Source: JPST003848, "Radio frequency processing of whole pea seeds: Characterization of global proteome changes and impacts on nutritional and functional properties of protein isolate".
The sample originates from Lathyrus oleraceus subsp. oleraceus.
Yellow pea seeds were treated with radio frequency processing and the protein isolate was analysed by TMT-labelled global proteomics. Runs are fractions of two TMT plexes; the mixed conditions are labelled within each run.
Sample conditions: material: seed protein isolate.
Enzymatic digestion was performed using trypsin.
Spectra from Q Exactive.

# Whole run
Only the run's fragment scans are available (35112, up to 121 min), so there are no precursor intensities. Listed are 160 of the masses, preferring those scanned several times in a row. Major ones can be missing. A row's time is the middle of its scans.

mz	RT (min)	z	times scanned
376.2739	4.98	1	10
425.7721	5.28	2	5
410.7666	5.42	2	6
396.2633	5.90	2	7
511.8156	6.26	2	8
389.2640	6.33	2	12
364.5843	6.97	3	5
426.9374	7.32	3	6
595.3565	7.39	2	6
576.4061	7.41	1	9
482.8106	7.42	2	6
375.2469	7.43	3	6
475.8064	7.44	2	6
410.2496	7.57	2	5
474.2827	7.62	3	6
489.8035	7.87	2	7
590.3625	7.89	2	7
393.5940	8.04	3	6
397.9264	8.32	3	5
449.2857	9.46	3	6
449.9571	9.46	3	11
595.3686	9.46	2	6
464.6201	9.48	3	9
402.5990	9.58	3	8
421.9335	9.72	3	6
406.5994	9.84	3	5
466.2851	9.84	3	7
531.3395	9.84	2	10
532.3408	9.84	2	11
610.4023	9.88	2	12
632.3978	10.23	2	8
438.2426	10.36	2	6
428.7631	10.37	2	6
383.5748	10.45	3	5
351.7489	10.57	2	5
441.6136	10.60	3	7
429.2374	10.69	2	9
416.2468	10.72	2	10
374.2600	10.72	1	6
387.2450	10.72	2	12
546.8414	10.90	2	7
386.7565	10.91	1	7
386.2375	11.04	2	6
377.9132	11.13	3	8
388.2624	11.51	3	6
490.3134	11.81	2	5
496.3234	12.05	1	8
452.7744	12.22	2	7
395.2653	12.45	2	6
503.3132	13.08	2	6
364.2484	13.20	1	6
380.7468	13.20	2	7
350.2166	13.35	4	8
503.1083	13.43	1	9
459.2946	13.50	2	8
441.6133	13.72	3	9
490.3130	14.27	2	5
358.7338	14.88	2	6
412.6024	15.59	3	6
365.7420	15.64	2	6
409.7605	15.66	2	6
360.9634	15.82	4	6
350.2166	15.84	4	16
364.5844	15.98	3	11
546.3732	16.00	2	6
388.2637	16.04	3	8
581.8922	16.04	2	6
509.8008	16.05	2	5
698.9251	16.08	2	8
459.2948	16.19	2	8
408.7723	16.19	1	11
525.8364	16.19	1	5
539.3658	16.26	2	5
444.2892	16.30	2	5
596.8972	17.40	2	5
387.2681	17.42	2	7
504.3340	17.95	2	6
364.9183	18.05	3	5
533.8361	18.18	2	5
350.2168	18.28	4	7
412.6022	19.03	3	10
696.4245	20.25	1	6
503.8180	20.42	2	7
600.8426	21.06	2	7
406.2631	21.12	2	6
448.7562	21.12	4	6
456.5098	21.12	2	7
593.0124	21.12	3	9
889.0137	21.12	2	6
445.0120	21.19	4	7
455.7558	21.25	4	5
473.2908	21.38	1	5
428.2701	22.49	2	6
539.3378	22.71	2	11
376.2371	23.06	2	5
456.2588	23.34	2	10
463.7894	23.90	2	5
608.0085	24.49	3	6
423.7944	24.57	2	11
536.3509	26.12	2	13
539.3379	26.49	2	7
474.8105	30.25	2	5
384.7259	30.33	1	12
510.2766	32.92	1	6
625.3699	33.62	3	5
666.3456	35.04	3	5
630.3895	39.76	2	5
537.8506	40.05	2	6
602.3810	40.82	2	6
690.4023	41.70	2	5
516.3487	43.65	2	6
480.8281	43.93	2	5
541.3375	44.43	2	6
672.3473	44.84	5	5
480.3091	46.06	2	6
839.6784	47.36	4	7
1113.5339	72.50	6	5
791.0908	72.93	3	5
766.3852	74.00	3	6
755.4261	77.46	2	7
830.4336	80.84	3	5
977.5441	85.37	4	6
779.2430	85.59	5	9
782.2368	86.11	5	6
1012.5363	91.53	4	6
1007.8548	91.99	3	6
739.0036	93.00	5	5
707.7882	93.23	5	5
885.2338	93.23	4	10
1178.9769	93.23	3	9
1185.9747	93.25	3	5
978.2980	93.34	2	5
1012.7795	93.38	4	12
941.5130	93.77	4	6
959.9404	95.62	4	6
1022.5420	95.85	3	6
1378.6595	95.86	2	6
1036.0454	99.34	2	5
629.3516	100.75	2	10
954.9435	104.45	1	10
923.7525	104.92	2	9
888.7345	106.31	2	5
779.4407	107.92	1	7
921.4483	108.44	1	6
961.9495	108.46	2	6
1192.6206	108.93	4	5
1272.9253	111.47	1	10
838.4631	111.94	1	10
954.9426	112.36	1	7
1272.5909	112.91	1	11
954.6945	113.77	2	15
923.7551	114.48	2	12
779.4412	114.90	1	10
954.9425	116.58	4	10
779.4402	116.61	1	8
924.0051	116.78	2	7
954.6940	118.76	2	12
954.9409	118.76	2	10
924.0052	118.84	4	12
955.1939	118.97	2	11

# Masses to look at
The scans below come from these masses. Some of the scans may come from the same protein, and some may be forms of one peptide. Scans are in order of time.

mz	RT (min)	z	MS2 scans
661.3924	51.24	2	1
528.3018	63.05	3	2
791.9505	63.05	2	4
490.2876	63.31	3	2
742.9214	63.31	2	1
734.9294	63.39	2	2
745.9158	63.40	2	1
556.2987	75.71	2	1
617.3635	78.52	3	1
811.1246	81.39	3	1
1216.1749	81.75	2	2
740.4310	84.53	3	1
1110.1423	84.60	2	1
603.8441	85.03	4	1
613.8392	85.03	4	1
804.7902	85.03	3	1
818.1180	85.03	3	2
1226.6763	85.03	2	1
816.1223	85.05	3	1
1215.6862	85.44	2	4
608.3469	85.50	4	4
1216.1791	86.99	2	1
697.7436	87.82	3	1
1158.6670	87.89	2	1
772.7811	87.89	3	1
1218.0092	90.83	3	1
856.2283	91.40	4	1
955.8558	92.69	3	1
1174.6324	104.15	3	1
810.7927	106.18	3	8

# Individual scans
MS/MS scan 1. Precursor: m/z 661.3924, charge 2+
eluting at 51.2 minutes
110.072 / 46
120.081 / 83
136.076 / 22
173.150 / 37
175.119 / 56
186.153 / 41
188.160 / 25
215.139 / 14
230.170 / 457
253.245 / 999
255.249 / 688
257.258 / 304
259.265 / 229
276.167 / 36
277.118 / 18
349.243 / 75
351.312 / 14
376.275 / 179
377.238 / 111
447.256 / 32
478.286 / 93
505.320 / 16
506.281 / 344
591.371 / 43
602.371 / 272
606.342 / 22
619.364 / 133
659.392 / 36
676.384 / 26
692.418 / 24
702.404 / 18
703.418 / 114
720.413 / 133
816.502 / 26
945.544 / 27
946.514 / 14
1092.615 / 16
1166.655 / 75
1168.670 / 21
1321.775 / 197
Likeliest peptide: [TMT6plex]-FEITPEK[TMT6plex] 50%; alternatively [TMT6plex]-FELTPEK[TMT6plex] 50%
Source protein: Vicilin (P13918) (or a close relative)
Peaks accounted for under the best match: 120.08 -> imm. F, 230.17 -> tag ion, 349.24 -> a1, 376.28 -> y1, 377.24 -> b1, 478.29 -> a2, 505.32 -> y2, 506.28 -> b2, 591.37 -> a3, 602.37 -> y3, 619.36 -> b3, 692.42 -> a4, 702.40 -> b4-H2O, 703.42 -> y4, 720.41 -> b4, 816.50 -> y5, 945.54 -> y6, 946.51 -> b6, 1321.78 -> prec

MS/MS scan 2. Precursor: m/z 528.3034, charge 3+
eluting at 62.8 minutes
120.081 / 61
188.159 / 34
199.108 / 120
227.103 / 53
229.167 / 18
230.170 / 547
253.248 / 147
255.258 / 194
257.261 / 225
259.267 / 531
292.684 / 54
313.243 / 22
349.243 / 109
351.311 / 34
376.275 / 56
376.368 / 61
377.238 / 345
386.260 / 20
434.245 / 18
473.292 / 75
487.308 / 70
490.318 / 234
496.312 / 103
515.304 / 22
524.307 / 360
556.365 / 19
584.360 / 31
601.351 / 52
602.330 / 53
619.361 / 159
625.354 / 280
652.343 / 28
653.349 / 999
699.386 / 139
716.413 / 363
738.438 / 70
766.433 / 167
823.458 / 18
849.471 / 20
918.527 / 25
Likeliest peptide: [TMT6plex]-FFEITPEK[TMT6plex]N 50%; alternatively [TMT6plex]-FFELTPEK[TMT6plex]N 50%
Source protein: Vicilin (P13918)
Peaks accounted for under the best match: 120.08 -> imm. F, 199.11 -> TP internal, 227.10 -> PE internal, 230.17 -> tag ion, 349.24 -> a1, 377.24 -> b1, 473.29 -> y2-NH3, 487.31 -> EK[TMT6plex] internal, 490.32 -> y2, 496.31 -> a2, 524.31 -> b2, 584.36 -> PEK[TMT6plex] internal, 601.35 -> y3-H2O, 602.33 -> y3-NH3, 619.36 -> y3, 625.35 -> a3, 653.35 -> b3, 699.39 -> y4-NH3, 716.41 -> y4, 738.44 -> a4, 766.43 -> b4, 849.47 -> b5-H2O

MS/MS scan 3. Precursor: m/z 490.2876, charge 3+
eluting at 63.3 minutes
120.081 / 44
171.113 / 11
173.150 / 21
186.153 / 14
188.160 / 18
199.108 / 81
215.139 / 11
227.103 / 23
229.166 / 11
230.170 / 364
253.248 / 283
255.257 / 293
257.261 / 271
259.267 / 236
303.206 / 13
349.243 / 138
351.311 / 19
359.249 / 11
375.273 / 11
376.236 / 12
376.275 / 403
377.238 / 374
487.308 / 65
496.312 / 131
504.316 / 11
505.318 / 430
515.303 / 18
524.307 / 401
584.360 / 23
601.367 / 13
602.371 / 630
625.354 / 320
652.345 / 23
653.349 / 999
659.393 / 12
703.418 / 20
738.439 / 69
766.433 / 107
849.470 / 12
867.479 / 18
Likeliest peptide: [TMT6plex]-FFELTPEK[TMT6plex] 50%; alternatively [TMT6plex]-FFEITPEK[TMT6plex] 50%
Source protein: Vicilin (P13918)
Peaks accounted for under the best match: 120.08 -> imm. F, 171.11 -> TP-CO internal, 199.11 -> TP internal, 215.14 -> LT internal, 227.10 -> PE internal, 230.17 -> tag ion, 349.24 -> a1, 359.25 -> y1-NH3, 376.28 -> y1, 377.24 -> b1, 487.31 -> y2-H2O, 496.31 -> a2, 505.32 -> y2, 524.31 -> b2, 584.36 -> y3-H2O, 602.37 -> y3, 625.35 -> a3, 653.35 -> b3, 703.42 -> y4, 738.44 -> a4, 766.43 -> b4, 849.47 -> b5-H2O, 867.48 -> b5

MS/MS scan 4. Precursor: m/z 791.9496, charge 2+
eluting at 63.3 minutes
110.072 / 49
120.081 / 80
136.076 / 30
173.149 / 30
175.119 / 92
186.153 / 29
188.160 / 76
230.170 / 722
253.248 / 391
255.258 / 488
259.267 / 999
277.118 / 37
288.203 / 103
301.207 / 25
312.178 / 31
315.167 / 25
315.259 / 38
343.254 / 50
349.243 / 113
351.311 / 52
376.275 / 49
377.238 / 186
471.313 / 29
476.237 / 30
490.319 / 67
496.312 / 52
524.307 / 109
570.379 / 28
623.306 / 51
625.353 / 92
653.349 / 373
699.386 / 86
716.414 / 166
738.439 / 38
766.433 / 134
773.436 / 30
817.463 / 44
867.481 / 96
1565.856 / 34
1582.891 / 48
Likeliest peptide: [TMT6plex]-FFEITPEK[TMT6plex]N 50%; alternatively [TMT6plex]-FFELTPEK[TMT6plex]N 50%
Source protein: Vicilin (P13918)
Peaks accounted for under the best match: 120.08 -> imm. F, 230.17 -> tag ion, 349.24 -> a1, 377.24 -> b1, 490.32 -> y2, 496.31 -> a2, 524.31 -> b2, 625.35 -> a3, 653.35 -> b3, 699.39 -> y4-NH3, 716.41 -> y4, 738.44 -> a4, 766.43 -> b4, 817.46 -> y5, 867.48 -> b5, 1582.89 -> prec

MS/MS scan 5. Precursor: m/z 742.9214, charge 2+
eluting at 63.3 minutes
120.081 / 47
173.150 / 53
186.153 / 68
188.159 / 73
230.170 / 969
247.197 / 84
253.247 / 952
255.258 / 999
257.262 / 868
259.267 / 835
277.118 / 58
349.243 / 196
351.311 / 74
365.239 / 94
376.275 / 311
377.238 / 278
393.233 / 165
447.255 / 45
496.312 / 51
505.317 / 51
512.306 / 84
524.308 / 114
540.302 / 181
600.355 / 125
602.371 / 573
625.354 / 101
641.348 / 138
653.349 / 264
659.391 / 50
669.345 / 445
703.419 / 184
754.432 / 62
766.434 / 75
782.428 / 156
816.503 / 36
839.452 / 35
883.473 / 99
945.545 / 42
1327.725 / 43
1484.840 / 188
Likeliest peptide: no peptide assigned

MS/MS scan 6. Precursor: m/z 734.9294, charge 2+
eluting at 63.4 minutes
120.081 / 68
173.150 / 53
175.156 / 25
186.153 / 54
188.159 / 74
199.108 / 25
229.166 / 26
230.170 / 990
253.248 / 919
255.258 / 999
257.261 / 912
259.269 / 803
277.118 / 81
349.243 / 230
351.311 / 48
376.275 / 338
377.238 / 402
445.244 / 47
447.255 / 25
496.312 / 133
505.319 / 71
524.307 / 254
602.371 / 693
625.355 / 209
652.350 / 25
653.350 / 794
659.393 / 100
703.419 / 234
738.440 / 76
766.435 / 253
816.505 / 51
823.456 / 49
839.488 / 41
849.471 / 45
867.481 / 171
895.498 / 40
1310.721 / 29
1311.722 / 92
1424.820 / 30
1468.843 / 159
Likeliest peptide: [TMT6plex]-FFELTPEK[TMT6plex] 50%; alternatively [TMT6plex]-FFEITPEK[TMT6plex] 50%
Source protein: Vicilin (P13918)
Peaks accounted for under the best match: 120.08 -> imm. F, 199.11 -> TP internal, 230.17 -> tag ion, 277.12 -> FE internal, 349.24 -> a1, 376.28 -> y1, 377.24 -> b1, 496.31 -> a2, 505.32 -> y2, 524.31 -> b2, 602.37 -> y3, 625.36 -> a3, 653.35 -> b3, 703.42 -> y4, 738.44 -> a4, 766.44 -> b4, 816.51 -> y5, 839.49 -> a5, 849.47 -> b5-H2O, 867.48 -> b5, 1468.84 -> prec

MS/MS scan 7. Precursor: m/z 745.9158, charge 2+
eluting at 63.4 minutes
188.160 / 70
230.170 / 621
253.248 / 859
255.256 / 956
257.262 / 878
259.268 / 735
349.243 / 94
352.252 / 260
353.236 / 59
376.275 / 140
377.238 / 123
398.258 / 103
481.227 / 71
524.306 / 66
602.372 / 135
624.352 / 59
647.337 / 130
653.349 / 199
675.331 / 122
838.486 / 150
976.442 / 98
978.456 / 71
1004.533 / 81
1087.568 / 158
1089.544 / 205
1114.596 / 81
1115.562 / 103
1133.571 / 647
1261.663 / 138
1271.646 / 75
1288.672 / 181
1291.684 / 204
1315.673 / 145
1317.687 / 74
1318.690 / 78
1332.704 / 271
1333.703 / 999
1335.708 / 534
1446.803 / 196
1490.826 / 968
Likeliest peptide: [TMT6plex]-FFELTPEK[TMT6plex] with a sodium ion in place of a proton (+21.982 Da) (unlocalised) 20%; alternatively [TMT6plex]-FFEITPEK[TMT6plex] plus a sodium ion in place of a proton (+21.982 Da), site not determined 20%
Source protein: Vicilin (P13918), if the peptide is right
Peaks accounted for under the best match: 230.17 -> tag ion, 349.24 -> a1, 376.28 -> y1, 377.24 -> b1, 524.31 -> b2, 624.35 -> y3, 653.35 -> b3, 838.49 -> y5, 1087.57 -> a7, 1114.60 -> y7, 1115.56 -> b7, 1490.83 -> prec

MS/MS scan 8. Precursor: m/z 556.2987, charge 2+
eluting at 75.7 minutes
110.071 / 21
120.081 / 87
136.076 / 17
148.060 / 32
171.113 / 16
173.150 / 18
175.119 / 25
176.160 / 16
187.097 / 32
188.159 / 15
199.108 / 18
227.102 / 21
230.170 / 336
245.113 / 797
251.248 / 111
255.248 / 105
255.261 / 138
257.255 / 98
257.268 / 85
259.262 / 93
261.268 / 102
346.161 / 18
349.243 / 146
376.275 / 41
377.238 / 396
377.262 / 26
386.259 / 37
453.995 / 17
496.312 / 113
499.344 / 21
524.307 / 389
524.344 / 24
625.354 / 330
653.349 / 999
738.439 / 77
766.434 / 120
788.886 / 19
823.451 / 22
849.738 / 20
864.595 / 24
Likeliest peptide: [TMT6plex]-FFELTPE 50%; alternatively [TMT6plex]-FFEITPE 50%
Source protein: Vicilin (P13918)
Peaks accounted for under the best match: 120.08 -> imm. F, 148.06 -> y1, 171.11 -> TP-CO internal, 199.11 -> TP internal, 227.10 -> y2-H2O, 230.17 -> tag ion, 245.11 -> y2, 346.16 -> y3, 349.24 -> a1, 377.24 -> b1, 496.31 -> a2, 524.31 -> b2, 625.35 -> a3, 653.35 -> b3, 738.44 -> a4, 766.43 -> b4

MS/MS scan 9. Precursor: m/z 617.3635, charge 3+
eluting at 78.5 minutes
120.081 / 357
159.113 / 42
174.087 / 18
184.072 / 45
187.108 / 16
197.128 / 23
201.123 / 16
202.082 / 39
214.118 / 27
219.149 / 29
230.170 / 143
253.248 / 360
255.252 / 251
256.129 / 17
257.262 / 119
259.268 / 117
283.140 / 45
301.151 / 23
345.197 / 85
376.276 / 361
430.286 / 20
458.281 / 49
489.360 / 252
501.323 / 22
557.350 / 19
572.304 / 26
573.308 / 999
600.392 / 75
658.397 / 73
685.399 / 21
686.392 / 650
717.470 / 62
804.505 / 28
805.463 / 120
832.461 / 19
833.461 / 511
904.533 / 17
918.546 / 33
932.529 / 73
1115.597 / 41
Likeliest peptide: [TMT6plex]-DLDIFVNSVEIK[TMT6plex] 99%
Source protein: Vicilin (P13918)
Peaks accounted for: 120.08 -> imm. F, 159.11 -> SV-CO internal, 174.09 -> NS-CO internal, 184.07 -> NS-H2O internal, 187.11 -> SV internal, 202.08 -> NS internal, 214.12 -> VN internal, 230.17 -> tag ion, 283.14 -> VNS-H2O internal, 301.15 -> VNS internal, 345.20 -> b1, 376.28 -> y1, 430.29 -> a2, 458.28 -> b2, 489.36 -> y2, 573.31 -> b3, 600.39 -> y3-H2O, 658.40 -> a4, 686.39 -> b4, 717.47 -> y4, 804.51 -> y5, 805.46 -> a5, 833.46 -> b5, 904.53 -> a6, 918.55 -> y6, 932.53 -> b6, 1115.60 -> b8-H2O

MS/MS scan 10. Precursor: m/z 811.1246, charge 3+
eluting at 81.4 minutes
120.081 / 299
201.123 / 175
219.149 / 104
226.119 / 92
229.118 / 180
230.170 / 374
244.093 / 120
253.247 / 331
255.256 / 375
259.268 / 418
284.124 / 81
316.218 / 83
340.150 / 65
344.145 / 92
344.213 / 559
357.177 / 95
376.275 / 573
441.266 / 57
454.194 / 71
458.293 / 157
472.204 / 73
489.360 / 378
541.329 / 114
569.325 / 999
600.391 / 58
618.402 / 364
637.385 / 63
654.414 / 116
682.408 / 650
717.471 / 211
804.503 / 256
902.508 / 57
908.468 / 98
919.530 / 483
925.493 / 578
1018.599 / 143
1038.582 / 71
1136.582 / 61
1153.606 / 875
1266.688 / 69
Relative to scan 9, this peptide measures about 581.28 Da heavier. Recurring here: scan 9's y1, y2, y4 and y5.
Likeliest peptide: [TMT6plex]-NPQLQDLDIFVN[Deamidated]SVEIK[TMT6plex] 99%
Source protein: Vicilin (P13918)
Peaks accounted for: 120.08 -> imm. F, 201.12 -> DL-CO internal, 226.12 -> PQ internal, 229.12 -> DL internal, 230.17 -> tag ion, 244.09 -> QD internal, 316.22 -> a1, 344.15 -> DLD internal, 344.21 -> b1, 357.18 -> LQD internal, 376.28 -> y1, 441.27 -> b2, 472.20 -> QDLD internal, 489.36 -> y2, 541.33 -> a3, 569.33 -> b3, 600.39 -> y3-H2O, 618.40 -> y3, 654.41 -> a4, 682.41 -> b4, 717.47 -> y4, 804.50 -> y5, 902.51 -> y6-NH3, 908.47 -> b6-NH3, 919.53 -> y6, 925.49 -> b6, 1018.60 -> y7, 1038.58 -> b7, 1136.58 -> b8-NH3, 1153.61 -> b8, 1266.69 -> b9

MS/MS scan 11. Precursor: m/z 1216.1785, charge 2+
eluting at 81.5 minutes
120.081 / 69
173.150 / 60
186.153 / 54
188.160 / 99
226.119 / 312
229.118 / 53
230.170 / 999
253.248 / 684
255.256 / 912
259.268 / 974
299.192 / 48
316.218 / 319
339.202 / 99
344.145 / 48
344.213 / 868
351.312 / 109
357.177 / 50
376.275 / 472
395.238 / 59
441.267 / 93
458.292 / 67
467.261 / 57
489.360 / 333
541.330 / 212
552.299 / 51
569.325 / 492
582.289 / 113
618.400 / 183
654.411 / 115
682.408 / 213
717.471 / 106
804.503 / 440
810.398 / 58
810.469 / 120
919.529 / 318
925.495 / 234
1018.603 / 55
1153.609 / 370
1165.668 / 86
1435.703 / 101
The same neutral mass as scan 10, in a different charge state and at about the same time. Shared peaks include that scan's b8, y1, y2, y3, y4, y5, y6 and y7.
Likeliest peptide: [TMT6plex]-NPQLQDLDIFVN[Deamidated]SVEIK[TMT6plex] 99%
Source protein: Vicilin (P13918)
Peaks accounted for: 120.08 -> imm. F, 226.12 -> PQ internal, 229.12 -> DL internal, 230.17 -> tag ion, 316.22 -> a1, 339.20 -> PQL internal, 344.15 -> DLD internal, 344.21 -> b1, 357.18 -> LQD internal, 376.28 -> y1, 441.27 -> b2, 467.26 -> PQLQ internal, 489.36 -> y2, 541.33 -> a3, 552.30 -> b3-NH3, 569.33 -> b3, 582.29 -> PQLQD internal, 618.40 -> y3, 654.41 -> a4, 682.41 -> b4, 717.47 -> y4, 804.50 -> y5, 810.47 -> b5, 919.53 -> y6, 925.50 -> b6, 1018.60 -> y7, 1153.61 -> b8, 1165.67 -> y8

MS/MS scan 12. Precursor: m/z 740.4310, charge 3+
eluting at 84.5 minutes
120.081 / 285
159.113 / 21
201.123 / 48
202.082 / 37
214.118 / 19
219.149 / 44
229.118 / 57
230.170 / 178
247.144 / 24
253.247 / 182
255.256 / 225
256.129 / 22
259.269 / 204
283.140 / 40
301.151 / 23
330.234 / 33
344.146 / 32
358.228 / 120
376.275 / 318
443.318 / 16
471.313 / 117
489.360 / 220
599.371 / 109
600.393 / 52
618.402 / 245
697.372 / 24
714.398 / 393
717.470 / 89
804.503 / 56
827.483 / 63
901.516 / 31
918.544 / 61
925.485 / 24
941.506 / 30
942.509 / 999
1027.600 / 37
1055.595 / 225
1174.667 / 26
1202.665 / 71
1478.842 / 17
Relative to scan 9, this peptide measures about 369.20 Da heavier. The peaks in common include that scan's y1, y2, y4, y5 and y6. Shifted by that mass: that scan's b1 to 714.40 (b4 here), b2 to 827.48 (b5 here), b3 to 942.51 (b6 here), b4 to 1055.60 (b7 here), b5 to 1202.67 (b8 here).
Likeliest peptide: [TMT6plex]-QLQDLDIFVNSVEIK[TMT6plex] 99%
Source protein: Vicilin (P13918)
Peaks accounted for: 120.08 -> imm. F, 201.12 -> DL-CO internal, 202.08 -> NS internal, 214.12 -> VN internal, 219.15 -> FV-CO internal, 229.12 -> DL internal, 230.17 -> tag ion, 247.14 -> FV internal, 283.14 -> VNS-H2O internal, 301.15 -> VNS internal, 330.23 -> a1, 344.15 -> DLD internal, 358.23 -> b1, 376.28 -> y1, 443.32 -> a2, 471.31 -> b2, 489.36 -> y2, 599.37 -> b3, 600.39 -> y3-H2O, 618.40 -> y3, 697.37 -> b4-NH3, 714.40 -> b4, 717.47 -> y4, 804.50 -> y5, 827.48 -> b5, 901.52 -> y6-NH3, 918.54 -> y6, 925.49 -> b6-NH3, 942.51 -> b6, 1027.60 -> a7, 1055.60 -> b7, 1174.67 -> a8, 1202.67 -> b8

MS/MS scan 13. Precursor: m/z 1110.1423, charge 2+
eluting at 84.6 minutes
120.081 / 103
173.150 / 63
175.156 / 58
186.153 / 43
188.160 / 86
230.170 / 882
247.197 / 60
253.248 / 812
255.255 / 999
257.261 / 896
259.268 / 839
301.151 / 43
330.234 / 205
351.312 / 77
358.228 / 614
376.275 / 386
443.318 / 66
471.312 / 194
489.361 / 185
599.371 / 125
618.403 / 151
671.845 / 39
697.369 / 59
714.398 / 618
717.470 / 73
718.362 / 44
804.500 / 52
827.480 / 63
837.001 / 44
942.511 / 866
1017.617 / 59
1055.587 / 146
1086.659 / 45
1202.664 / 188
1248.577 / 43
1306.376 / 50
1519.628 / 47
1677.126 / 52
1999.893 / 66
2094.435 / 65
The same neutral mass as scan 12, at another charge and at about the same time. Shared peaks include scan 12's b6, b7, b8, y1, y2, y3, y4 and y5.
Likeliest peptide: [TMT6plex]-QLQDLDIFVNSVEIK[TMT6plex] 99%
Source protein: Vicilin (P13918)
Peaks accounted for: 120.08 -> imm. F, 230.17 -> tag ion, 301.15 -> VNS internal, 330.23 -> a1, 358.23 -> b1, 376.28 -> y1, 443.32 -> a2, 471.31 -> b2, 489.36 -> y2, 599.37 -> b3, 618.40 -> y3, 697.37 -> b4-NH3, 714.40 -> b4, 717.47 -> y4, 804.50 -> y5, 827.48 -> b5, 942.51 -> b6, 1017.62 -> y7, 1055.59 -> b7, 1202.66 -> b8

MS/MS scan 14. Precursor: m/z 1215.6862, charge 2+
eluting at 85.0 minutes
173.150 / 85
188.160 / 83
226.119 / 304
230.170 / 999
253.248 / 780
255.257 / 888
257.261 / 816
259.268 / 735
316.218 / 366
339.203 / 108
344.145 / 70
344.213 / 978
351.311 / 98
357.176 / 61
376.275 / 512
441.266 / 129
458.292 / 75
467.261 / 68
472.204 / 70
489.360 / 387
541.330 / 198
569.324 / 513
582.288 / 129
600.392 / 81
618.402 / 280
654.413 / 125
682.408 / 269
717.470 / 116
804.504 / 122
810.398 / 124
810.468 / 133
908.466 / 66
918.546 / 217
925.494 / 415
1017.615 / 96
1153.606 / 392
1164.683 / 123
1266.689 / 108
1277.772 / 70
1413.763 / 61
Compared with scan 11, this peptide measures about 0.98 Da lighter. Shared peaks include that scan's b5, b6, b8, y1, y2, y3, y4 and y5. Moved by the same mass: that scan's y6 to 918.55, y7 to 1017.62, y8 to 1164.68.
Likeliest peptide: [TMT6plex]-NPQLQDLDIFVNSVEIK[TMT6plex] 99%
Source protein: Vicilin (P13918)
Peaks accounted for: 226.12 -> PQ internal, 230.17 -> tag ion, 316.22 -> a1, 339.20 -> PQL internal, 344.15 -> DLD internal, 344.21 -> b1, 357.18 -> LQD internal, 376.28 -> y1, 441.27 -> b2, 467.26 -> PQLQ internal, 472.20 -> QDLD internal, 489.36 -> y2, 541.33 -> a3, 569.32 -> b3, 582.29 -> PQLQD internal, 600.39 -> y3-H2O, 618.40 -> y3, 654.41 -> a4, 682.41 -> b4, 717.47 -> y4, 804.50 -> y5, 810.47 -> b5, 908.47 -> b6-NH3, 918.55 -> y6, 925.49 -> b6, 1017.62 -> y7, 1153.61 -> b8, 1164.68 -> y8, 1266.69 -> b9, 1277.77 -> y9, 1413.76 -> b10

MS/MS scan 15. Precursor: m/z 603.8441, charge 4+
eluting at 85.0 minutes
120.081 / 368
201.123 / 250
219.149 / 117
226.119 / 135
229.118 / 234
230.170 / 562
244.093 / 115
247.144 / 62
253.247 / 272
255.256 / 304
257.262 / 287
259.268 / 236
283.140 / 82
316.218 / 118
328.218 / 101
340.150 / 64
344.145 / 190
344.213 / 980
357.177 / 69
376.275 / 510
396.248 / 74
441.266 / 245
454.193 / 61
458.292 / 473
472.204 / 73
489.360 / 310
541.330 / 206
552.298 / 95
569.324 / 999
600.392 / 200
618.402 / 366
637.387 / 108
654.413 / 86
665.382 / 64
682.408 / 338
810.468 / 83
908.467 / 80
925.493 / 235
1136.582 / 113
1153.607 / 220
Relative to scan 14, the neutral mass is about 18.01 Da lighter. Recurring here: scan 14's b3, b4, b5, b6, b8, y1, y2 and y3.
Likeliest peptide: [TMT6plex]-NPQLQDLDIFVNS[Dehydrated]VEIK[TMT6plex] 75%
Source protein: Vicilin (P13918), if the peptide is right
Peaks accounted for: 120.08 -> imm. F, 201.12 -> DL-CO internal, 219.15 -> FV-CO internal, 226.12 -> PQ internal, 229.12 -> DL internal, 230.17 -> tag ion, 244.09 -> QD internal, 247.14 -> FV internal, 283.14 -> VNS[Dehydrated] internal, 316.22 -> a1, 344.15 -> DLD internal, 344.21 -> b1, 357.18 -> LQD internal, 376.28 -> y1, 441.27 -> b2, 472.20 -> QDLD internal, 489.36 -> y2, 541.33 -> a3, 552.30 -> b3-NH3, 569.32 -> b3, 600.39 -> y3-H2O, 618.40 -> y3, 654.41 -> a4, 665.38 -> b4-NH3, 682.41 -> b4, 810.47 -> b5, 908.47 -> b6-NH3, 925.49 -> b6, 1136.58 -> b8-NH3, 1153.61 -> b8

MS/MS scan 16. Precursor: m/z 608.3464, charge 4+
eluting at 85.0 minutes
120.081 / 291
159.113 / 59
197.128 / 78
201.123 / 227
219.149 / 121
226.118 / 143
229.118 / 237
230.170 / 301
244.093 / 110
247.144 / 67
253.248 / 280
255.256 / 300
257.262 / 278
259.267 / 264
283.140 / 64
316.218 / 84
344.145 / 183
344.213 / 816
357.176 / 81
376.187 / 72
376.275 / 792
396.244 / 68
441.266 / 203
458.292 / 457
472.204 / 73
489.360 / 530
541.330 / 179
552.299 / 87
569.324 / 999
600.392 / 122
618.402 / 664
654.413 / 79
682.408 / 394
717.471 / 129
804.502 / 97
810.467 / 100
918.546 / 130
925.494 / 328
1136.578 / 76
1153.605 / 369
Same neutral mass as scan 14, at another charge and at about the same time. The peaks in common include that scan's b6, b8, y1, y2, y3, y4, y5 and y6.
Likeliest peptide: [TMT6plex]-NPQLQDLDIFVNSVEIK[TMT6plex] 99%
Source protein: Vicilin (P13918)
Peaks accounted for: 120.08 -> imm. F, 201.12 -> DL-CO internal, 219.15 -> FV-CO internal, 226.12 -> PQ internal, 229.12 -> DL internal, 230.17 -> tag ion, 244.09 -> QD internal, 247.14 -> FV internal, 316.22 -> a1, 344.15 -> DLD internal, 344.21 -> b1, 357.18 -> LQD internal, 376.19 -> DIF internal, 376.28 -> y1, 441.27 -> b2, 472.20 -> QDLD internal, 489.36 -> y2, 541.33 -> a3, 552.30 -> b3-NH3, 569.32 -> b3, 600.39 -> y3-H2O, 618.40 -> y3, 654.41 -> a4, 682.41 -> b4, 717.47 -> y4, 804.50 -> y5, 810.47 -> b5, 918.55 -> y6, 925.49 -> b6, 1136.58 -> b8-NH3, 1153.61 -> b8

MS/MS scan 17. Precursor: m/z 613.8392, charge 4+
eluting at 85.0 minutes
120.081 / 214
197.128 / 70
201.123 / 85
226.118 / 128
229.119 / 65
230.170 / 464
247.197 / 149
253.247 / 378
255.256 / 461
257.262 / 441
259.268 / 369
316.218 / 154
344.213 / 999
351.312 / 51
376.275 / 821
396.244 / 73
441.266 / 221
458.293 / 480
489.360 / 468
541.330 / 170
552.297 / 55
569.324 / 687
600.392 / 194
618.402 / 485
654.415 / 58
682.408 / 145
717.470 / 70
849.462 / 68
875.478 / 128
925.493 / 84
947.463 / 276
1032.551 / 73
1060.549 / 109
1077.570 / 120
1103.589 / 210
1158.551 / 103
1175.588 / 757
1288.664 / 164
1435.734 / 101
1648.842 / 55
Relative to scan 14, this peptide measures about 21.97 Da heavier. The peaks in common include that scan's b2, b3, b4, b6, y1, y2, y3 and y4. Moved by the same mass: scan 14's b8 to 1175.59, b9 to 1288.66, b10 to 1435.73.
Likeliest peptide: [TMT6plex]-NPQLQDLDIFVNSVEIK[TMT6plex] + a sodium ion in place of a proton (+21.982 Da) (site open) 90%
Source protein: Vicilin (P13918)
Peaks accounted for: 120.08 -> imm. F, 201.12 -> DL-CO internal, 226.12 -> PQ internal, 229.12 -> DL internal, 230.17 -> tag ion, 316.22 -> a1, 344.21 -> b1, 376.28 -> y1, 441.27 -> b2, 489.36 -> y2, 541.33 -> a3, 552.30 -> b3-NH3, 569.32 -> b3, 600.39 -> y3-H2O, 618.40 -> y3, 654.42 -> a4, 682.41 -> b4, 717.47 -> y4, 925.49 -> b6, 1158.55 -> b8-NH3, 1175.59 -> b8, 1288.66 -> b9, 1435.73 -> b10, 1648.84 -> b12

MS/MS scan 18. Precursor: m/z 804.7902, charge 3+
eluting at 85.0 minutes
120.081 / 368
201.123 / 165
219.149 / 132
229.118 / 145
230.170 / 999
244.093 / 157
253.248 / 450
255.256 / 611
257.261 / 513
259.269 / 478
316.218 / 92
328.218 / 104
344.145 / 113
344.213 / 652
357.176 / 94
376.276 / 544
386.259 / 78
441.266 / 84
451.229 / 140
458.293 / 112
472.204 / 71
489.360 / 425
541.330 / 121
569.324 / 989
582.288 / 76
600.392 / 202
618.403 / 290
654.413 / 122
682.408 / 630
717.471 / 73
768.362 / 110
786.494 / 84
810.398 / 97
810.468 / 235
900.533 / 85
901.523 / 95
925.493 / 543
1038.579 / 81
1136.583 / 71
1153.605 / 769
Compared with scan 16, the neutral mass is about 18.01 Da lighter. Shared peaks include scan 16's b4, b5, b6, b8, y1, y2, y3 and y4. Shifted by that mass: that scan's y5 to 786.49, y6 to 900.53.
Likeliest peptide: [TMT6plex]-NPQLQDLDIFVNS[Dehydrated]VEIK[TMT6plex] 90%
Source protein: Vicilin (P13918)
Peaks accounted for: 120.08 -> imm. F, 201.12 -> DL-CO internal, 229.12 -> DL internal, 230.17 -> tag ion, 244.09 -> QD internal, 316.22 -> a1, 344.15 -> DLD internal, 344.21 -> b1, 357.18 -> LQD internal, 376.28 -> y1, 441.27 -> b2, 472.20 -> QDLD internal, 489.36 -> y2, 541.33 -> a3, 569.32 -> b3, 582.29 -> PQLQD internal, 600.39 -> y3-H2O, 618.40 -> y3, 654.41 -> a4, 682.41 -> b4, 717.47 -> y4, 786.49 -> y5, 810.47 -> b5, 900.53 -> y6, 925.49 -> b6, 1038.58 -> b7, 1136.58 -> b8-NH3, 1153.61 -> b8

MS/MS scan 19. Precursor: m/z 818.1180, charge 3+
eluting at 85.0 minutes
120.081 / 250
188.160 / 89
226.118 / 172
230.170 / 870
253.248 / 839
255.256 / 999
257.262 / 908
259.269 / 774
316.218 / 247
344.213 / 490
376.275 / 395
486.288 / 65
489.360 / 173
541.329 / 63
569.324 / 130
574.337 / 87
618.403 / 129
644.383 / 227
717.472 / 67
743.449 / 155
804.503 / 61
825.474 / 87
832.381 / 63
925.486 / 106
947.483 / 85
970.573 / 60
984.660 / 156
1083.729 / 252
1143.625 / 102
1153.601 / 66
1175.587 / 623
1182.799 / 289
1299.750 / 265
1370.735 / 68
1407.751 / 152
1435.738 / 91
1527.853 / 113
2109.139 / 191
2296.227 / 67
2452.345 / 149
Same neutral mass as scan 17, at another charge and at about the same time. Shared peaks include that scan's b3, b6, b8, b10, y1, y2, y3 and y4.
Likeliest peptide: [TMT6plex]-NPQLQDLDIFVNSVEIK[TMT6plex] and a sodium ion in place of a proton (+21.982 Da), position not fixed by the fragments 90%
Source protein: Vicilin (P13918)
Peaks accounted for: 120.08 -> imm. F, 230.17 -> tag ion, 316.22 -> a1, 344.21 -> b1, 376.28 -> y1, 489.36 -> y2, 541.33 -> a3, 569.32 -> b3, 574.34 -> y8-NH3²⁺, 618.40 -> y3, 717.47 -> y4, 804.50 -> y5, 925.49 -> b6, 1175.59 -> b8, 1407.75 -> a10, 1435.74 -> b10, 1527.85 -> y11, 2109.14 -> y16, 2452.35 -> prec

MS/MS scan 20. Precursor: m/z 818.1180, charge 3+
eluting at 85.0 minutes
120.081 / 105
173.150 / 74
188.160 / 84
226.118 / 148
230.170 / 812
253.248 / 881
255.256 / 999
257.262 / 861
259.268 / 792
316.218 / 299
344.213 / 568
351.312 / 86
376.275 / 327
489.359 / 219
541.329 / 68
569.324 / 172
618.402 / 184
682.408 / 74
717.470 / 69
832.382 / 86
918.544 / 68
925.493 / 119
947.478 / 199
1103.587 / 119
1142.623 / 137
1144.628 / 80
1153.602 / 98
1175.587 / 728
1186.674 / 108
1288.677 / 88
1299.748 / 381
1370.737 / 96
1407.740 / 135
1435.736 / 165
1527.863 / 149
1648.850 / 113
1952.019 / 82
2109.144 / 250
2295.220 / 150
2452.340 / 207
Same precursor as scan 19 and at about the same time. Recurring here: that scan's b8, b10, y1, y2, y3, y4, y11 and y16.
Likeliest peptide: [TMT6plex]-NPQLQDLDIFVNSVEIK[TMT6plex], carrying a sodium ion in place of a proton (+21.982 Da) at an undetermined site 90%
Source protein: Vicilin (P13918)
Peaks accounted for: 120.08 -> imm. F, 230.17 -> tag ion, 316.22 -> a1, 344.21 -> b1, 376.28 -> y1, 489.36 -> y2, 541.33 -> a3, 569.32 -> b3, 618.40 -> y3, 682.41 -> b4, 717.47 -> y4, 918.54 -> y6, 925.49 -> b6, 1175.59 -> b8, 1288.68 -> b9, 1407.74 -> a10, 1435.74 -> b10, 1527.86 -> y11, 1648.85 -> b12, 2109.14 -> y16, 2452.34 -> prec

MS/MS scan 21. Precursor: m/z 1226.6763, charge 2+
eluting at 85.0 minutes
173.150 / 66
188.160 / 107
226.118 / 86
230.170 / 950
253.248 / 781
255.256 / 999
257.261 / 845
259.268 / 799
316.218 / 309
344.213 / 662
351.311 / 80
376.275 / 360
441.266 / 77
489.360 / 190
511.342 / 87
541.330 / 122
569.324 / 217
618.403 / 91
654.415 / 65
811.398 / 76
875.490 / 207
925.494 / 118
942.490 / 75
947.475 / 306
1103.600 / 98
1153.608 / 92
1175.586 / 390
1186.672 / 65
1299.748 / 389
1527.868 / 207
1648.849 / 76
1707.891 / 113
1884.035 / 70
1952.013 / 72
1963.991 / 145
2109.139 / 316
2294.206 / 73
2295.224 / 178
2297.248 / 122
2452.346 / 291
Likeliest peptide: unidentified

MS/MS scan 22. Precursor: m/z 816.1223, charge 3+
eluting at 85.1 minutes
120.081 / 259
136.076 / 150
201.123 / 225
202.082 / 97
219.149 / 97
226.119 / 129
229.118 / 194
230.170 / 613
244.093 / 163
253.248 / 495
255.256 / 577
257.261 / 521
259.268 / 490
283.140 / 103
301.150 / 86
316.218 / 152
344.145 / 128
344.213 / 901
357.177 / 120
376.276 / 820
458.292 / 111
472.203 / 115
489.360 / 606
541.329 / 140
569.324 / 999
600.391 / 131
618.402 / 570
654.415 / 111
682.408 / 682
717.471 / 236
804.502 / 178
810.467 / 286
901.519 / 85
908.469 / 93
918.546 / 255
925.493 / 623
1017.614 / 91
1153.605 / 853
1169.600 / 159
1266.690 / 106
Likeliest peptide: unassigned

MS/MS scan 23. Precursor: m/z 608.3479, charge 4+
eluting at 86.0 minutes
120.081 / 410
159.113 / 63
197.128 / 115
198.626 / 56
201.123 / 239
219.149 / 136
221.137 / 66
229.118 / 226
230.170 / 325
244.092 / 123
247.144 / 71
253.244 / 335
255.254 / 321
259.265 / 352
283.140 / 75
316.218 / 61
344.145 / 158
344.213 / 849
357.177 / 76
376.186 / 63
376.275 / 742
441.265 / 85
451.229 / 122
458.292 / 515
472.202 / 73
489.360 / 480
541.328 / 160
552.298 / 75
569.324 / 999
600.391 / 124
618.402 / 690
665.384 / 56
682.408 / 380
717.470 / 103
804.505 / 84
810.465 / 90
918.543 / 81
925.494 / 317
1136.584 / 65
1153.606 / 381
The same neutral mass as scan 14, in a different charge state. Recurring here: scan 14's b6, b8, y1, y2, y3, y4, y5 and y6.
Likeliest peptide: [TMT6plex]-NPQLQDLDIFVNSVEIK[TMT6plex] 99%
Source protein: Vicilin (P13918)
Peaks accounted for: 120.08 -> imm. F, 201.12 -> DL-CO internal, 219.15 -> FV-CO internal, 229.12 -> DL internal, 230.17 -> tag ion, 244.09 -> QD internal, 247.14 -> FV internal, 316.22 -> a1, 344.15 -> DLD internal, 344.21 -> b1, 357.18 -> LQD internal, 376.19 -> DIF internal, 376.28 -> y1, 441.27 -> b2, 472.20 -> QDLD internal, 489.36 -> y2, 541.33 -> a3, 552.30 -> b3-NH3, 569.32 -> b3, 600.39 -> y3-H2O, 618.40 -> y3, 665.38 -> b4-NH3, 682.41 -> b4, 717.47 -> y4, 804.51 -> y5, 810.47 -> b5, 918.54 -> y6, 925.49 -> b6, 1136.58 -> b8-NH3, 1153.61 -> b8

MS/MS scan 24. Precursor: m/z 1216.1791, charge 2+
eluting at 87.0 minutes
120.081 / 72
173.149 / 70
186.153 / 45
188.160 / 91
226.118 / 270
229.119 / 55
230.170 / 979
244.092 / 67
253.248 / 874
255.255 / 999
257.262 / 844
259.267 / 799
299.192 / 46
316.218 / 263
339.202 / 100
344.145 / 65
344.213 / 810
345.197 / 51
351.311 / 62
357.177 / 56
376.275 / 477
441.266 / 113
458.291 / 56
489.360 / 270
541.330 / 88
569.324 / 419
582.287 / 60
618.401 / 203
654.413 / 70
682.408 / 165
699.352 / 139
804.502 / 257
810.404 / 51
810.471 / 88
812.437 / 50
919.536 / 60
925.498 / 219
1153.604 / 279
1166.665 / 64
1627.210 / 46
Same precursor as scan 11, but 6 min later. The peaks in common include that scan's b5, b6, b8, y1, y2, y3, y5 and y6.
Likeliest peptide: [TMT6plex]-NPQLQDLDIFVN[Deamidated]SVEIK[TMT6plex] 98%
Source protein: Vicilin (P13918)
Peaks accounted for: 120.08 -> imm. F, 230.17 -> tag ion, 316.22 -> a1, 339.20 -> PQL internal, 344.15 -> DLD internal, 344.21 -> b1, 357.18 -> LQD internal, 376.28 -> y1, 441.27 -> b2, 489.36 -> y2, 541.33 -> a3, 569.32 -> b3, 582.29 -> PQLQD internal, 618.40 -> y3, 654.41 -> a4, 682.41 -> b4, 804.50 -> y5, 810.47 -> b5, 919.54 -> y6, 925.50 -> b6, 1153.60 -> b8

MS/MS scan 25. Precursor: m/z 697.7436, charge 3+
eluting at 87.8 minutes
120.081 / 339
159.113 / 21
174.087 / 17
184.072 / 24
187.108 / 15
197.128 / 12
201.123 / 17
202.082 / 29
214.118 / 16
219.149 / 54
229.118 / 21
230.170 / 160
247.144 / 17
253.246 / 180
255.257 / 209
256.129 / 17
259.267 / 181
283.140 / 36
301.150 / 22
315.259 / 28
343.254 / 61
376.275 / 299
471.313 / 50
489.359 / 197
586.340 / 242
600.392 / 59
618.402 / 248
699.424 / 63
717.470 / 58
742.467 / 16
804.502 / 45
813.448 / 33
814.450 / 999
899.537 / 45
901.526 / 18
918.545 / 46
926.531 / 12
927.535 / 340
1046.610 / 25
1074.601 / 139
Against scan 13, the neutral mass is about 128.06 Da lighter. Shared peaks include scan 13's y1, y2, y3, y4 and y5. Moved by the same mass: that scan's b2 to 343.25 (b1 here), b3 to 471.31 (b2 here), b4 to 586.34 (b3 here), b5 to 699.42 (b4 here), b6 to 814.45 (b5 here).
Likeliest peptide: [TMT6plex]-LQDLDIFVNSVEIK[TMT6plex] 99%
Source protein: Vicilin (P13918)
Peaks accounted for: 120.08 -> imm. F, 159.11 -> SV-CO internal, 174.09 -> NS-CO internal, 184.07 -> NS-H2O internal, 187.11 -> SV internal, 201.12 -> DL-CO internal, 202.08 -> NS internal, 214.12 -> VN internal, 219.15 -> FV-CO internal, 229.12 -> DL internal, 230.17 -> tag ion, 247.14 -> FV internal, 283.14 -> VNS-H2O internal, 301.15 -> VNS internal, 315.26 -> a1, 343.25 -> b1, 376.28 -> y1, 471.31 -> b2, 489.36 -> y2, 586.34 -> b3, 600.39 -> y3-H2O, 618.40 -> y3, 699.42 -> b4, 717.47 -> y4, 804.50 -> y5, 814.45 -> b5, 899.54 -> a6, 901.53 -> y6-NH3, 918.55 -> y6, 927.54 -> b6, 1046.61 -> a7, 1074.60 -> b7

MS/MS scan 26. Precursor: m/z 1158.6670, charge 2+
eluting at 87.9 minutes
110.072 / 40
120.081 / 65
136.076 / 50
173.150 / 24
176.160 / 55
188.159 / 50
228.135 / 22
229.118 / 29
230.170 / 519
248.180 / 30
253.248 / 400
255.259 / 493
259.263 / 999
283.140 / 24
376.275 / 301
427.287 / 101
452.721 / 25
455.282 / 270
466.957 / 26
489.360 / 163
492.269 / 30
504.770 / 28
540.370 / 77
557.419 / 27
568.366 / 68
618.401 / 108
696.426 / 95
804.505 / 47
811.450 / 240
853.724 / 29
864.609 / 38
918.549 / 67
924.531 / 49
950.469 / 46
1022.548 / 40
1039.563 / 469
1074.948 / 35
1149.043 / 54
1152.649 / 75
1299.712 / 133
Against scan 12, the neutral mass is about 97.05 Da heavier. Recurring here: that scan's y1, y2, y3, y5 and y6. Shifted by that mass: scan 12's b1 to 455.28 (b2 here), b2 to 568.37 (b3 here), b3 to 696.43 (b4 here), b4 to 811.45 (b5 here), b5 to 924.53 (b6 here).
Likeliest peptide: [TMT6plex]-PQLQDLDIFVNSVEIK[TMT6plex] 99%
Source protein: Vicilin (P13918)
Peaks accounted for: 120.08 -> imm. F, 229.12 -> DL internal, 230.17 -> tag ion, 376.28 -> y1, 427.29 -> a2, 455.28 -> b2, 489.36 -> y2, 540.37 -> a3, 568.37 -> b3, 618.40 -> y3, 696.43 -> b4, 804.51 -> y5, 811.45 -> b5, 918.55 -> y6, 924.53 -> b6, 1022.55 -> b7-NH3, 1039.56 -> b7, 1152.65 -> b8, 1299.71 -> b9

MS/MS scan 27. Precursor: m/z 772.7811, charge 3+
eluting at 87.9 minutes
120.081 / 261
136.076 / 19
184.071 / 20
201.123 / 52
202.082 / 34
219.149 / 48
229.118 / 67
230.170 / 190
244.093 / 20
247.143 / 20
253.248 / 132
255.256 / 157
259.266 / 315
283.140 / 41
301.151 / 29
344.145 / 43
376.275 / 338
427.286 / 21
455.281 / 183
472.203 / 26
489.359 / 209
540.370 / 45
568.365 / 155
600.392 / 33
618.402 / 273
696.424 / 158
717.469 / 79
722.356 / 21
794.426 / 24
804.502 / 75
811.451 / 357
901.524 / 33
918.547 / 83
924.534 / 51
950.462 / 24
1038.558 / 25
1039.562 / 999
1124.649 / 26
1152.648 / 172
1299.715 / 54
The same neutral mass as scan 26, at another charge and at about the same time. Recurring here: scan 26's b7, b8, b9, y1, y2, y3, y5 and y6.
Likeliest peptide: [TMT6plex]-PQLQDLDIFVNSVEIK[TMT6plex] 99%
Source protein: Vicilin (P13918)
Peaks accounted for: 120.08 -> imm. F, 184.07 -> NS-H2O internal, 201.12 -> DL-CO internal, 202.08 -> NS internal, 219.15 -> FV-CO internal, 229.12 -> DL internal, 230.17 -> tag ion, 244.09 -> QD internal, 247.14 -> FV internal, 283.14 -> VNS-H2O internal, 301.15 -> VNS internal, 344.15 -> DLD internal, 376.28 -> y1, 427.29 -> a2, 455.28 -> b2, 472.20 -> QDLD internal, 489.36 -> y2, 540.37 -> a3, 568.37 -> b3, 600.39 -> y3-H2O, 618.40 -> y3, 696.42 -> b4, 717.47 -> y4, 794.43 -> b5-NH3, 804.50 -> y5, 811.45 -> b5, 901.52 -> y6-NH3, 918.55 -> y6, 924.53 -> b6, 1039.56 -> b7, 1124.65 -> a8, 1152.65 -> b8, 1299.72 -> b9

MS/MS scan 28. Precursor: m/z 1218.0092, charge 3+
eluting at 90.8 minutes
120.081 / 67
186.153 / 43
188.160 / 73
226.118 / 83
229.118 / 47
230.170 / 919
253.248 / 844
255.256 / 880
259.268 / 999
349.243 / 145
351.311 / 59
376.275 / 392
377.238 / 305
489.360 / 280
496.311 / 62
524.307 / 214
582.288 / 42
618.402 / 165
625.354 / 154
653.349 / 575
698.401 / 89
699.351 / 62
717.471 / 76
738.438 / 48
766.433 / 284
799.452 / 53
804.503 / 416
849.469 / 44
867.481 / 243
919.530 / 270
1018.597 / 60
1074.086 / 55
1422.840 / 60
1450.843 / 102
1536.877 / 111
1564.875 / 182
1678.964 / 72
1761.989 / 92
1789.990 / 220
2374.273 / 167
Relative to scan 10, this peptide measures about 1220.65 Da heavier. Shared peaks include scan 10's y1, y2, y3, y4, y5, y6 and y7. Shifted by that mass: scan 10's b1 to 1564.88 (b9 here), b3 to 1789.99 (b11 here), b8 to 2374.27 (b16 here).
Likeliest peptide: [TMT6plex]-FFEITPEK[TMT6plex]NPQLQDLDIFVN[Deamidated]SVEIK[TMT6plex] 99%
Source protein: Vicilin (P13918)
Peaks accounted for: 120.08 -> imm. F, 226.12 -> PQ internal, 229.12 -> DL internal, 230.17 -> tag ion, 349.24 -> a1, 376.28 -> y1, 377.24 -> b1, 489.36 -> y2, 496.31 -> a2, 524.31 -> b2, 582.29 -> PQLQD internal, 618.40 -> y3, 625.35 -> a3, 653.35 -> b3, 698.40 -> PEK[TMT6plex]N internal, 717.47 -> y4, 738.44 -> a4, 766.43 -> b4, 804.50 -> y5, 849.47 -> b5-H2O, 867.48 -> b5, 919.53 -> y6, 1018.60 -> y7, 1422.84 -> a8, 1450.84 -> b8, 1536.88 -> a9, 1564.88 -> b9, 1761.99 -> a11, 1789.99 -> b11, 2374.27 -> b16

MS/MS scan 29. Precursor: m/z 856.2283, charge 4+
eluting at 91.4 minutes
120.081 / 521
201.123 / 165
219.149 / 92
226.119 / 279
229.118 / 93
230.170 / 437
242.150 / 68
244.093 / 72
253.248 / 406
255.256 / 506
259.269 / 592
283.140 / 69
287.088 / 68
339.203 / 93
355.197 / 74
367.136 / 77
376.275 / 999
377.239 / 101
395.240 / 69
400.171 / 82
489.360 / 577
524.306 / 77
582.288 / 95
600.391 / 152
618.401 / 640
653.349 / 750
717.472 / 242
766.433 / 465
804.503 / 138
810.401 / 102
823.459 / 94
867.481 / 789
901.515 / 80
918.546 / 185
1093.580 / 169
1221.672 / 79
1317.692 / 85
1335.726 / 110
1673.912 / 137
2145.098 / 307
Compared with scan 28, this peptide measures about 230.12 Da lighter. The peaks in common include that scan's y1, y2, y3, y4 and y5.
Likeliest peptide: FFEITPEK[TMT6plex]NPQLQDLDIFVNSVEIK[TMT6plex] 90%
Source protein: Vicilin (P13918)
Peaks accounted for: 120.08 -> imm. F, 201.12 -> DL-CO internal, 226.12 -> PQ internal, 229.12 -> DL internal, 230.17 -> tag ion, 242.15 -> QL internal, 244.09 -> QD internal, 339.20 -> PQL internal, 376.28 -> y1, 489.36 -> y2, 582.29 -> PQLQD internal, 600.39 -> y3-H2O, 618.40 -> y3, 717.47 -> y4, 804.50 -> y5, 901.52 -> y6-NH3, 918.55 -> y6, 1221.67 -> b8, 1335.73 -> b9, 1673.91 -> b12, 2145.10 -> b16

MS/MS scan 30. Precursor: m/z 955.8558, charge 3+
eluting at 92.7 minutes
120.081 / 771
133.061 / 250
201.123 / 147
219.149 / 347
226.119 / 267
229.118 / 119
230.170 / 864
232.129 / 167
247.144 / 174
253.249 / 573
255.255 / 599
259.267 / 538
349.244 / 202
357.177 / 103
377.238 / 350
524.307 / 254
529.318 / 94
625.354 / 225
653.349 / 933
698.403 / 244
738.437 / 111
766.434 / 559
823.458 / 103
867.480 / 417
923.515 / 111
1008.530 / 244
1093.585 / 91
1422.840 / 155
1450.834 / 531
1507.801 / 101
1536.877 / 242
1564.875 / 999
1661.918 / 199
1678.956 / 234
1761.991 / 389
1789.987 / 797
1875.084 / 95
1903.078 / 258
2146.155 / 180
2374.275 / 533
Relative to scan 28, this peptide measures about 786.46 Da lighter. Shared peaks include scan 28's b2, b3, b4, b5, b8, b9, b11 and b16.
Likeliest peptide: [TMT6plex]-FFEITPEK[TMT6plex]NPQLQDLDIFVN 99%
Source protein: Vicilin (P13918)
Peaks accounted for: 120.08 -> imm. F, 133.06 -> y1, 201.12 -> DL-CO internal, 219.15 -> FV-CO internal, 226.12 -> PQ internal, 229.12 -> DL internal, 230.17 -> tag ion, 232.13 -> y2, 247.14 -> FV internal, 349.24 -> a1, 357.18 -> LQD internal, 377.24 -> b1, 524.31 -> b2, 625.35 -> a3, 653.35 -> b3, 698.40 -> PEK[TMT6plex]N internal, 738.44 -> a4, 766.43 -> b4, 867.48 -> b5, 923.52 -> PEK[TMT6plex]NPQ internal, 1093.59 -> b7, 1422.84 -> a8, 1450.83 -> b8, 1536.88 -> a9, 1564.88 -> b9, 1661.92 -> b10, 1761.99 -> a11, 1789.99 -> b11, 1875.08 -> a12, 1903.08 -> b12, 2146.16 -> b14, 2374.28 -> b16

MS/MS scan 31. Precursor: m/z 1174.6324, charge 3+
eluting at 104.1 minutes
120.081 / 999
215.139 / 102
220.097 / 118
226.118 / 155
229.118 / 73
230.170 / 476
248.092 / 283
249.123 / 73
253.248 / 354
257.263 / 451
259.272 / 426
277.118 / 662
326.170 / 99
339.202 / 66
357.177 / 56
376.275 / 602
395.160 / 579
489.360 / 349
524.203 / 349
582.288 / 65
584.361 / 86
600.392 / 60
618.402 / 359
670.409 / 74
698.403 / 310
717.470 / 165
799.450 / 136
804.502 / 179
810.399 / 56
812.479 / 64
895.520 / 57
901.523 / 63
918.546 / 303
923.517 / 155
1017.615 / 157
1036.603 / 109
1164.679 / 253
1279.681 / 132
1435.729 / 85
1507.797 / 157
Likeliest peptide: [TMT6plex]-FFEITPEK[Succinyl]NPQLQDLDIFVNSVEIK[TMT6plex] 40%
Source protein: Vicilin (P13918), if the peptide is right
Peaks accounted for: 120.08 -> imm. F, 230.17 -> tag ion, 339.20 -> PQL internal, 357.18 -> LQD internal, 376.28 -> y1, 489.36 -> y2, 582.29 -> PQLQD internal, 600.39 -> y3-H2O, 618.40 -> y3, 717.47 -> y4, 804.50 -> y5, 901.52 -> y6-NH3, 918.55 -> y6, 1017.62 -> y7, 1164.68 -> y8, 1279.68 -> y19²⁺, 1435.73 -> b9

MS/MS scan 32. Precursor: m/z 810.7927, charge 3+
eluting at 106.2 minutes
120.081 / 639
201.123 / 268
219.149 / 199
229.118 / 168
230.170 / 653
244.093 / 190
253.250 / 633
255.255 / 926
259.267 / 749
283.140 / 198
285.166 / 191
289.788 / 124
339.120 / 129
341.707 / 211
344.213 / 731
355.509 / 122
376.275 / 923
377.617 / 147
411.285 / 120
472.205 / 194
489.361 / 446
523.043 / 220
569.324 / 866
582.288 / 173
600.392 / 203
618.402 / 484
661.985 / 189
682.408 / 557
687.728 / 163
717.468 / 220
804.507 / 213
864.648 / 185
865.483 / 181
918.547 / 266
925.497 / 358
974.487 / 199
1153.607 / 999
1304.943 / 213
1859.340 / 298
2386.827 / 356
The same neutral mass as scan 16, in a different charge state, but 21 min later. The peaks in common include that scan's b6, b8, y1, y2, y3, y4, y5 and y6.
Likeliest peptide: [TMT6plex]-NPQLQDLDIFVNSVEIK[TMT6plex] 99%
Source protein: Vicilin (P13918)
Peaks accounted for: 120.08 -> imm. F, 201.12 -> DL-CO internal, 229.12 -> DL internal, 230.17 -> tag ion, 244.09 -> QD internal, 344.21 -> b1, 376.28 -> y1, 472.21 -> QDLD internal, 489.36 -> y2, 569.32 -> b3, 582.29 -> PQLQD internal, 600.39 -> y3-H2O, 618.40 -> y3, 682.41 -> b4, 717.47 -> y4, 804.51 -> y5, 918.55 -> y6, 925.50 -> b6, 1153.61 -> b8

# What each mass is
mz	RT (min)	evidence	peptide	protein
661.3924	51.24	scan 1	[TMT6plex]-FEITPEK[TMT6plex] (I or L uncertain)	Vicilin (P13918) (or a close relative)
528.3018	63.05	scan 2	[TMT6plex]-FFEITPEK[TMT6plex]N (I or L uncertain)	Vicilin (P13918)
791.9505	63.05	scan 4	[TMT6plex]-FFEITPEK[TMT6plex]N (I or L uncertain)	Vicilin (P13918)
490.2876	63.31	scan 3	[TMT6plex]-FFELTPEK[TMT6plex] (I or L uncertain)	Vicilin (P13918)
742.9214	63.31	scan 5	unassigned	-
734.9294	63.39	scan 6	[TMT6plex]-FFELTPEK[TMT6plex] (I or L uncertain)	Vicilin (P13918)
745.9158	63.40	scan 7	[TMT6plex]-FFELTPEK[TMT6plex] and a sodium ion in place of a proton (+21.982 Da), position not fixed by the fragments (only a guess)	Vicilin (P13918), if the peptide is right
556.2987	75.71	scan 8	[TMT6plex]-FFELTPE (I or L uncertain)	Vicilin (P13918)
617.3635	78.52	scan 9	[TMT6plex]-DLDIFVNSVEIK[TMT6plex]	Vicilin (P13918)
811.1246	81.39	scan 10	[TMT6plex]-NPQLQDLDIFVN[Deamidated]SVEIK[TMT6plex]	Vicilin (P13918)
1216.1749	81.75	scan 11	[TMT6plex]-NPQLQDLDIFVN[Deamidated]SVEIK[TMT6plex]	Vicilin (P13918)
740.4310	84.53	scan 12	[TMT6plex]-QLQDLDIFVNSVEIK[TMT6plex]	Vicilin (P13918)
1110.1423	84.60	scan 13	[TMT6plex]-QLQDLDIFVNSVEIK[TMT6plex]	Vicilin (P13918)
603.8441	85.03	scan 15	[TMT6plex]-NPQLQDLDIFVNS[Dehydrated]VEIK[TMT6plex] (uncertain)	Vicilin (P13918), if the peptide is right
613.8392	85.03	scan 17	[TMT6plex]-NPQLQDLDIFVNSVEIK[TMT6plex] + a sodium ion in place of a proton (+21.982 Da) (site open)	Vicilin (P13918)
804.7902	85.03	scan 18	[TMT6plex]-NPQLQDLDIFVNS[Dehydrated]VEIK[TMT6plex]	Vicilin (P13918)
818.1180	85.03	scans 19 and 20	[TMT6plex]-NPQLQDLDIFVNSVEIK[TMT6plex] plus a sodium ion in place of a proton (+21.982 Da), site not determined	Vicilin (P13918)
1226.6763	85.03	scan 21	unassigned	-
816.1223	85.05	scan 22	unassigned	-
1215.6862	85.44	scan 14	[TMT6plex]-NPQLQDLDIFVNSVEIK[TMT6plex]	Vicilin (P13918)
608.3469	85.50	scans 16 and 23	[TMT6plex]-NPQLQDLDIFVNSVEIK[TMT6plex]	Vicilin (P13918)
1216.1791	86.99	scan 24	[TMT6plex]-NPQLQDLDIFVN[Deamidated]SVEIK[TMT6plex]	Vicilin (P13918)
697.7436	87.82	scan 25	[TMT6plex]-LQDLDIFVNSVEIK[TMT6plex]	Vicilin (P13918)
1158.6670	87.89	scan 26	[TMT6plex]-PQLQDLDIFVNSVEIK[TMT6plex]	Vicilin (P13918)
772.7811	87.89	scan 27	[TMT6plex]-PQLQDLDIFVNSVEIK[TMT6plex]	Vicilin (P13918)
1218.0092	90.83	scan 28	[TMT6plex]-FFEITPEK[TMT6plex]NPQLQDLDIFVN[Deamidated]SVEIK[TMT6plex]	Vicilin (P13918)
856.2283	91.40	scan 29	FFEITPEK[TMT6plex]NPQLQDLDIFVNSVEIK[TMT6plex]	Vicilin (P13918)
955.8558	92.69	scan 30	[TMT6plex]-FFEITPEK[TMT6plex]NPQLQDLDIFVN	Vicilin (P13918)
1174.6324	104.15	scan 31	[TMT6plex]-FFEITPEK[Succinyl]NPQLQDLDIFVNSVEIK[TMT6plex] (only a guess)	Vicilin (P13918), if the peptide is right
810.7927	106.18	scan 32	[TMT6plex]-NPQLQDLDIFVNSVEIK[TMT6plex]	Vicilin (P13918)

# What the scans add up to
- Scans 1, 2, 3, 4, 6, 8, 9, 10, 11, 12, 13, 14, 16, 17, 18, 19, 20, 23, 24, 25, 26, 27, 28, 29, 30 and 32: 11 peptides of Vicilin (P13918). These scans cover residues 270-294 of its 459 residues. 1 of the peptides could also come from a close relative. Scans 7, 15 and 31 may belong here too.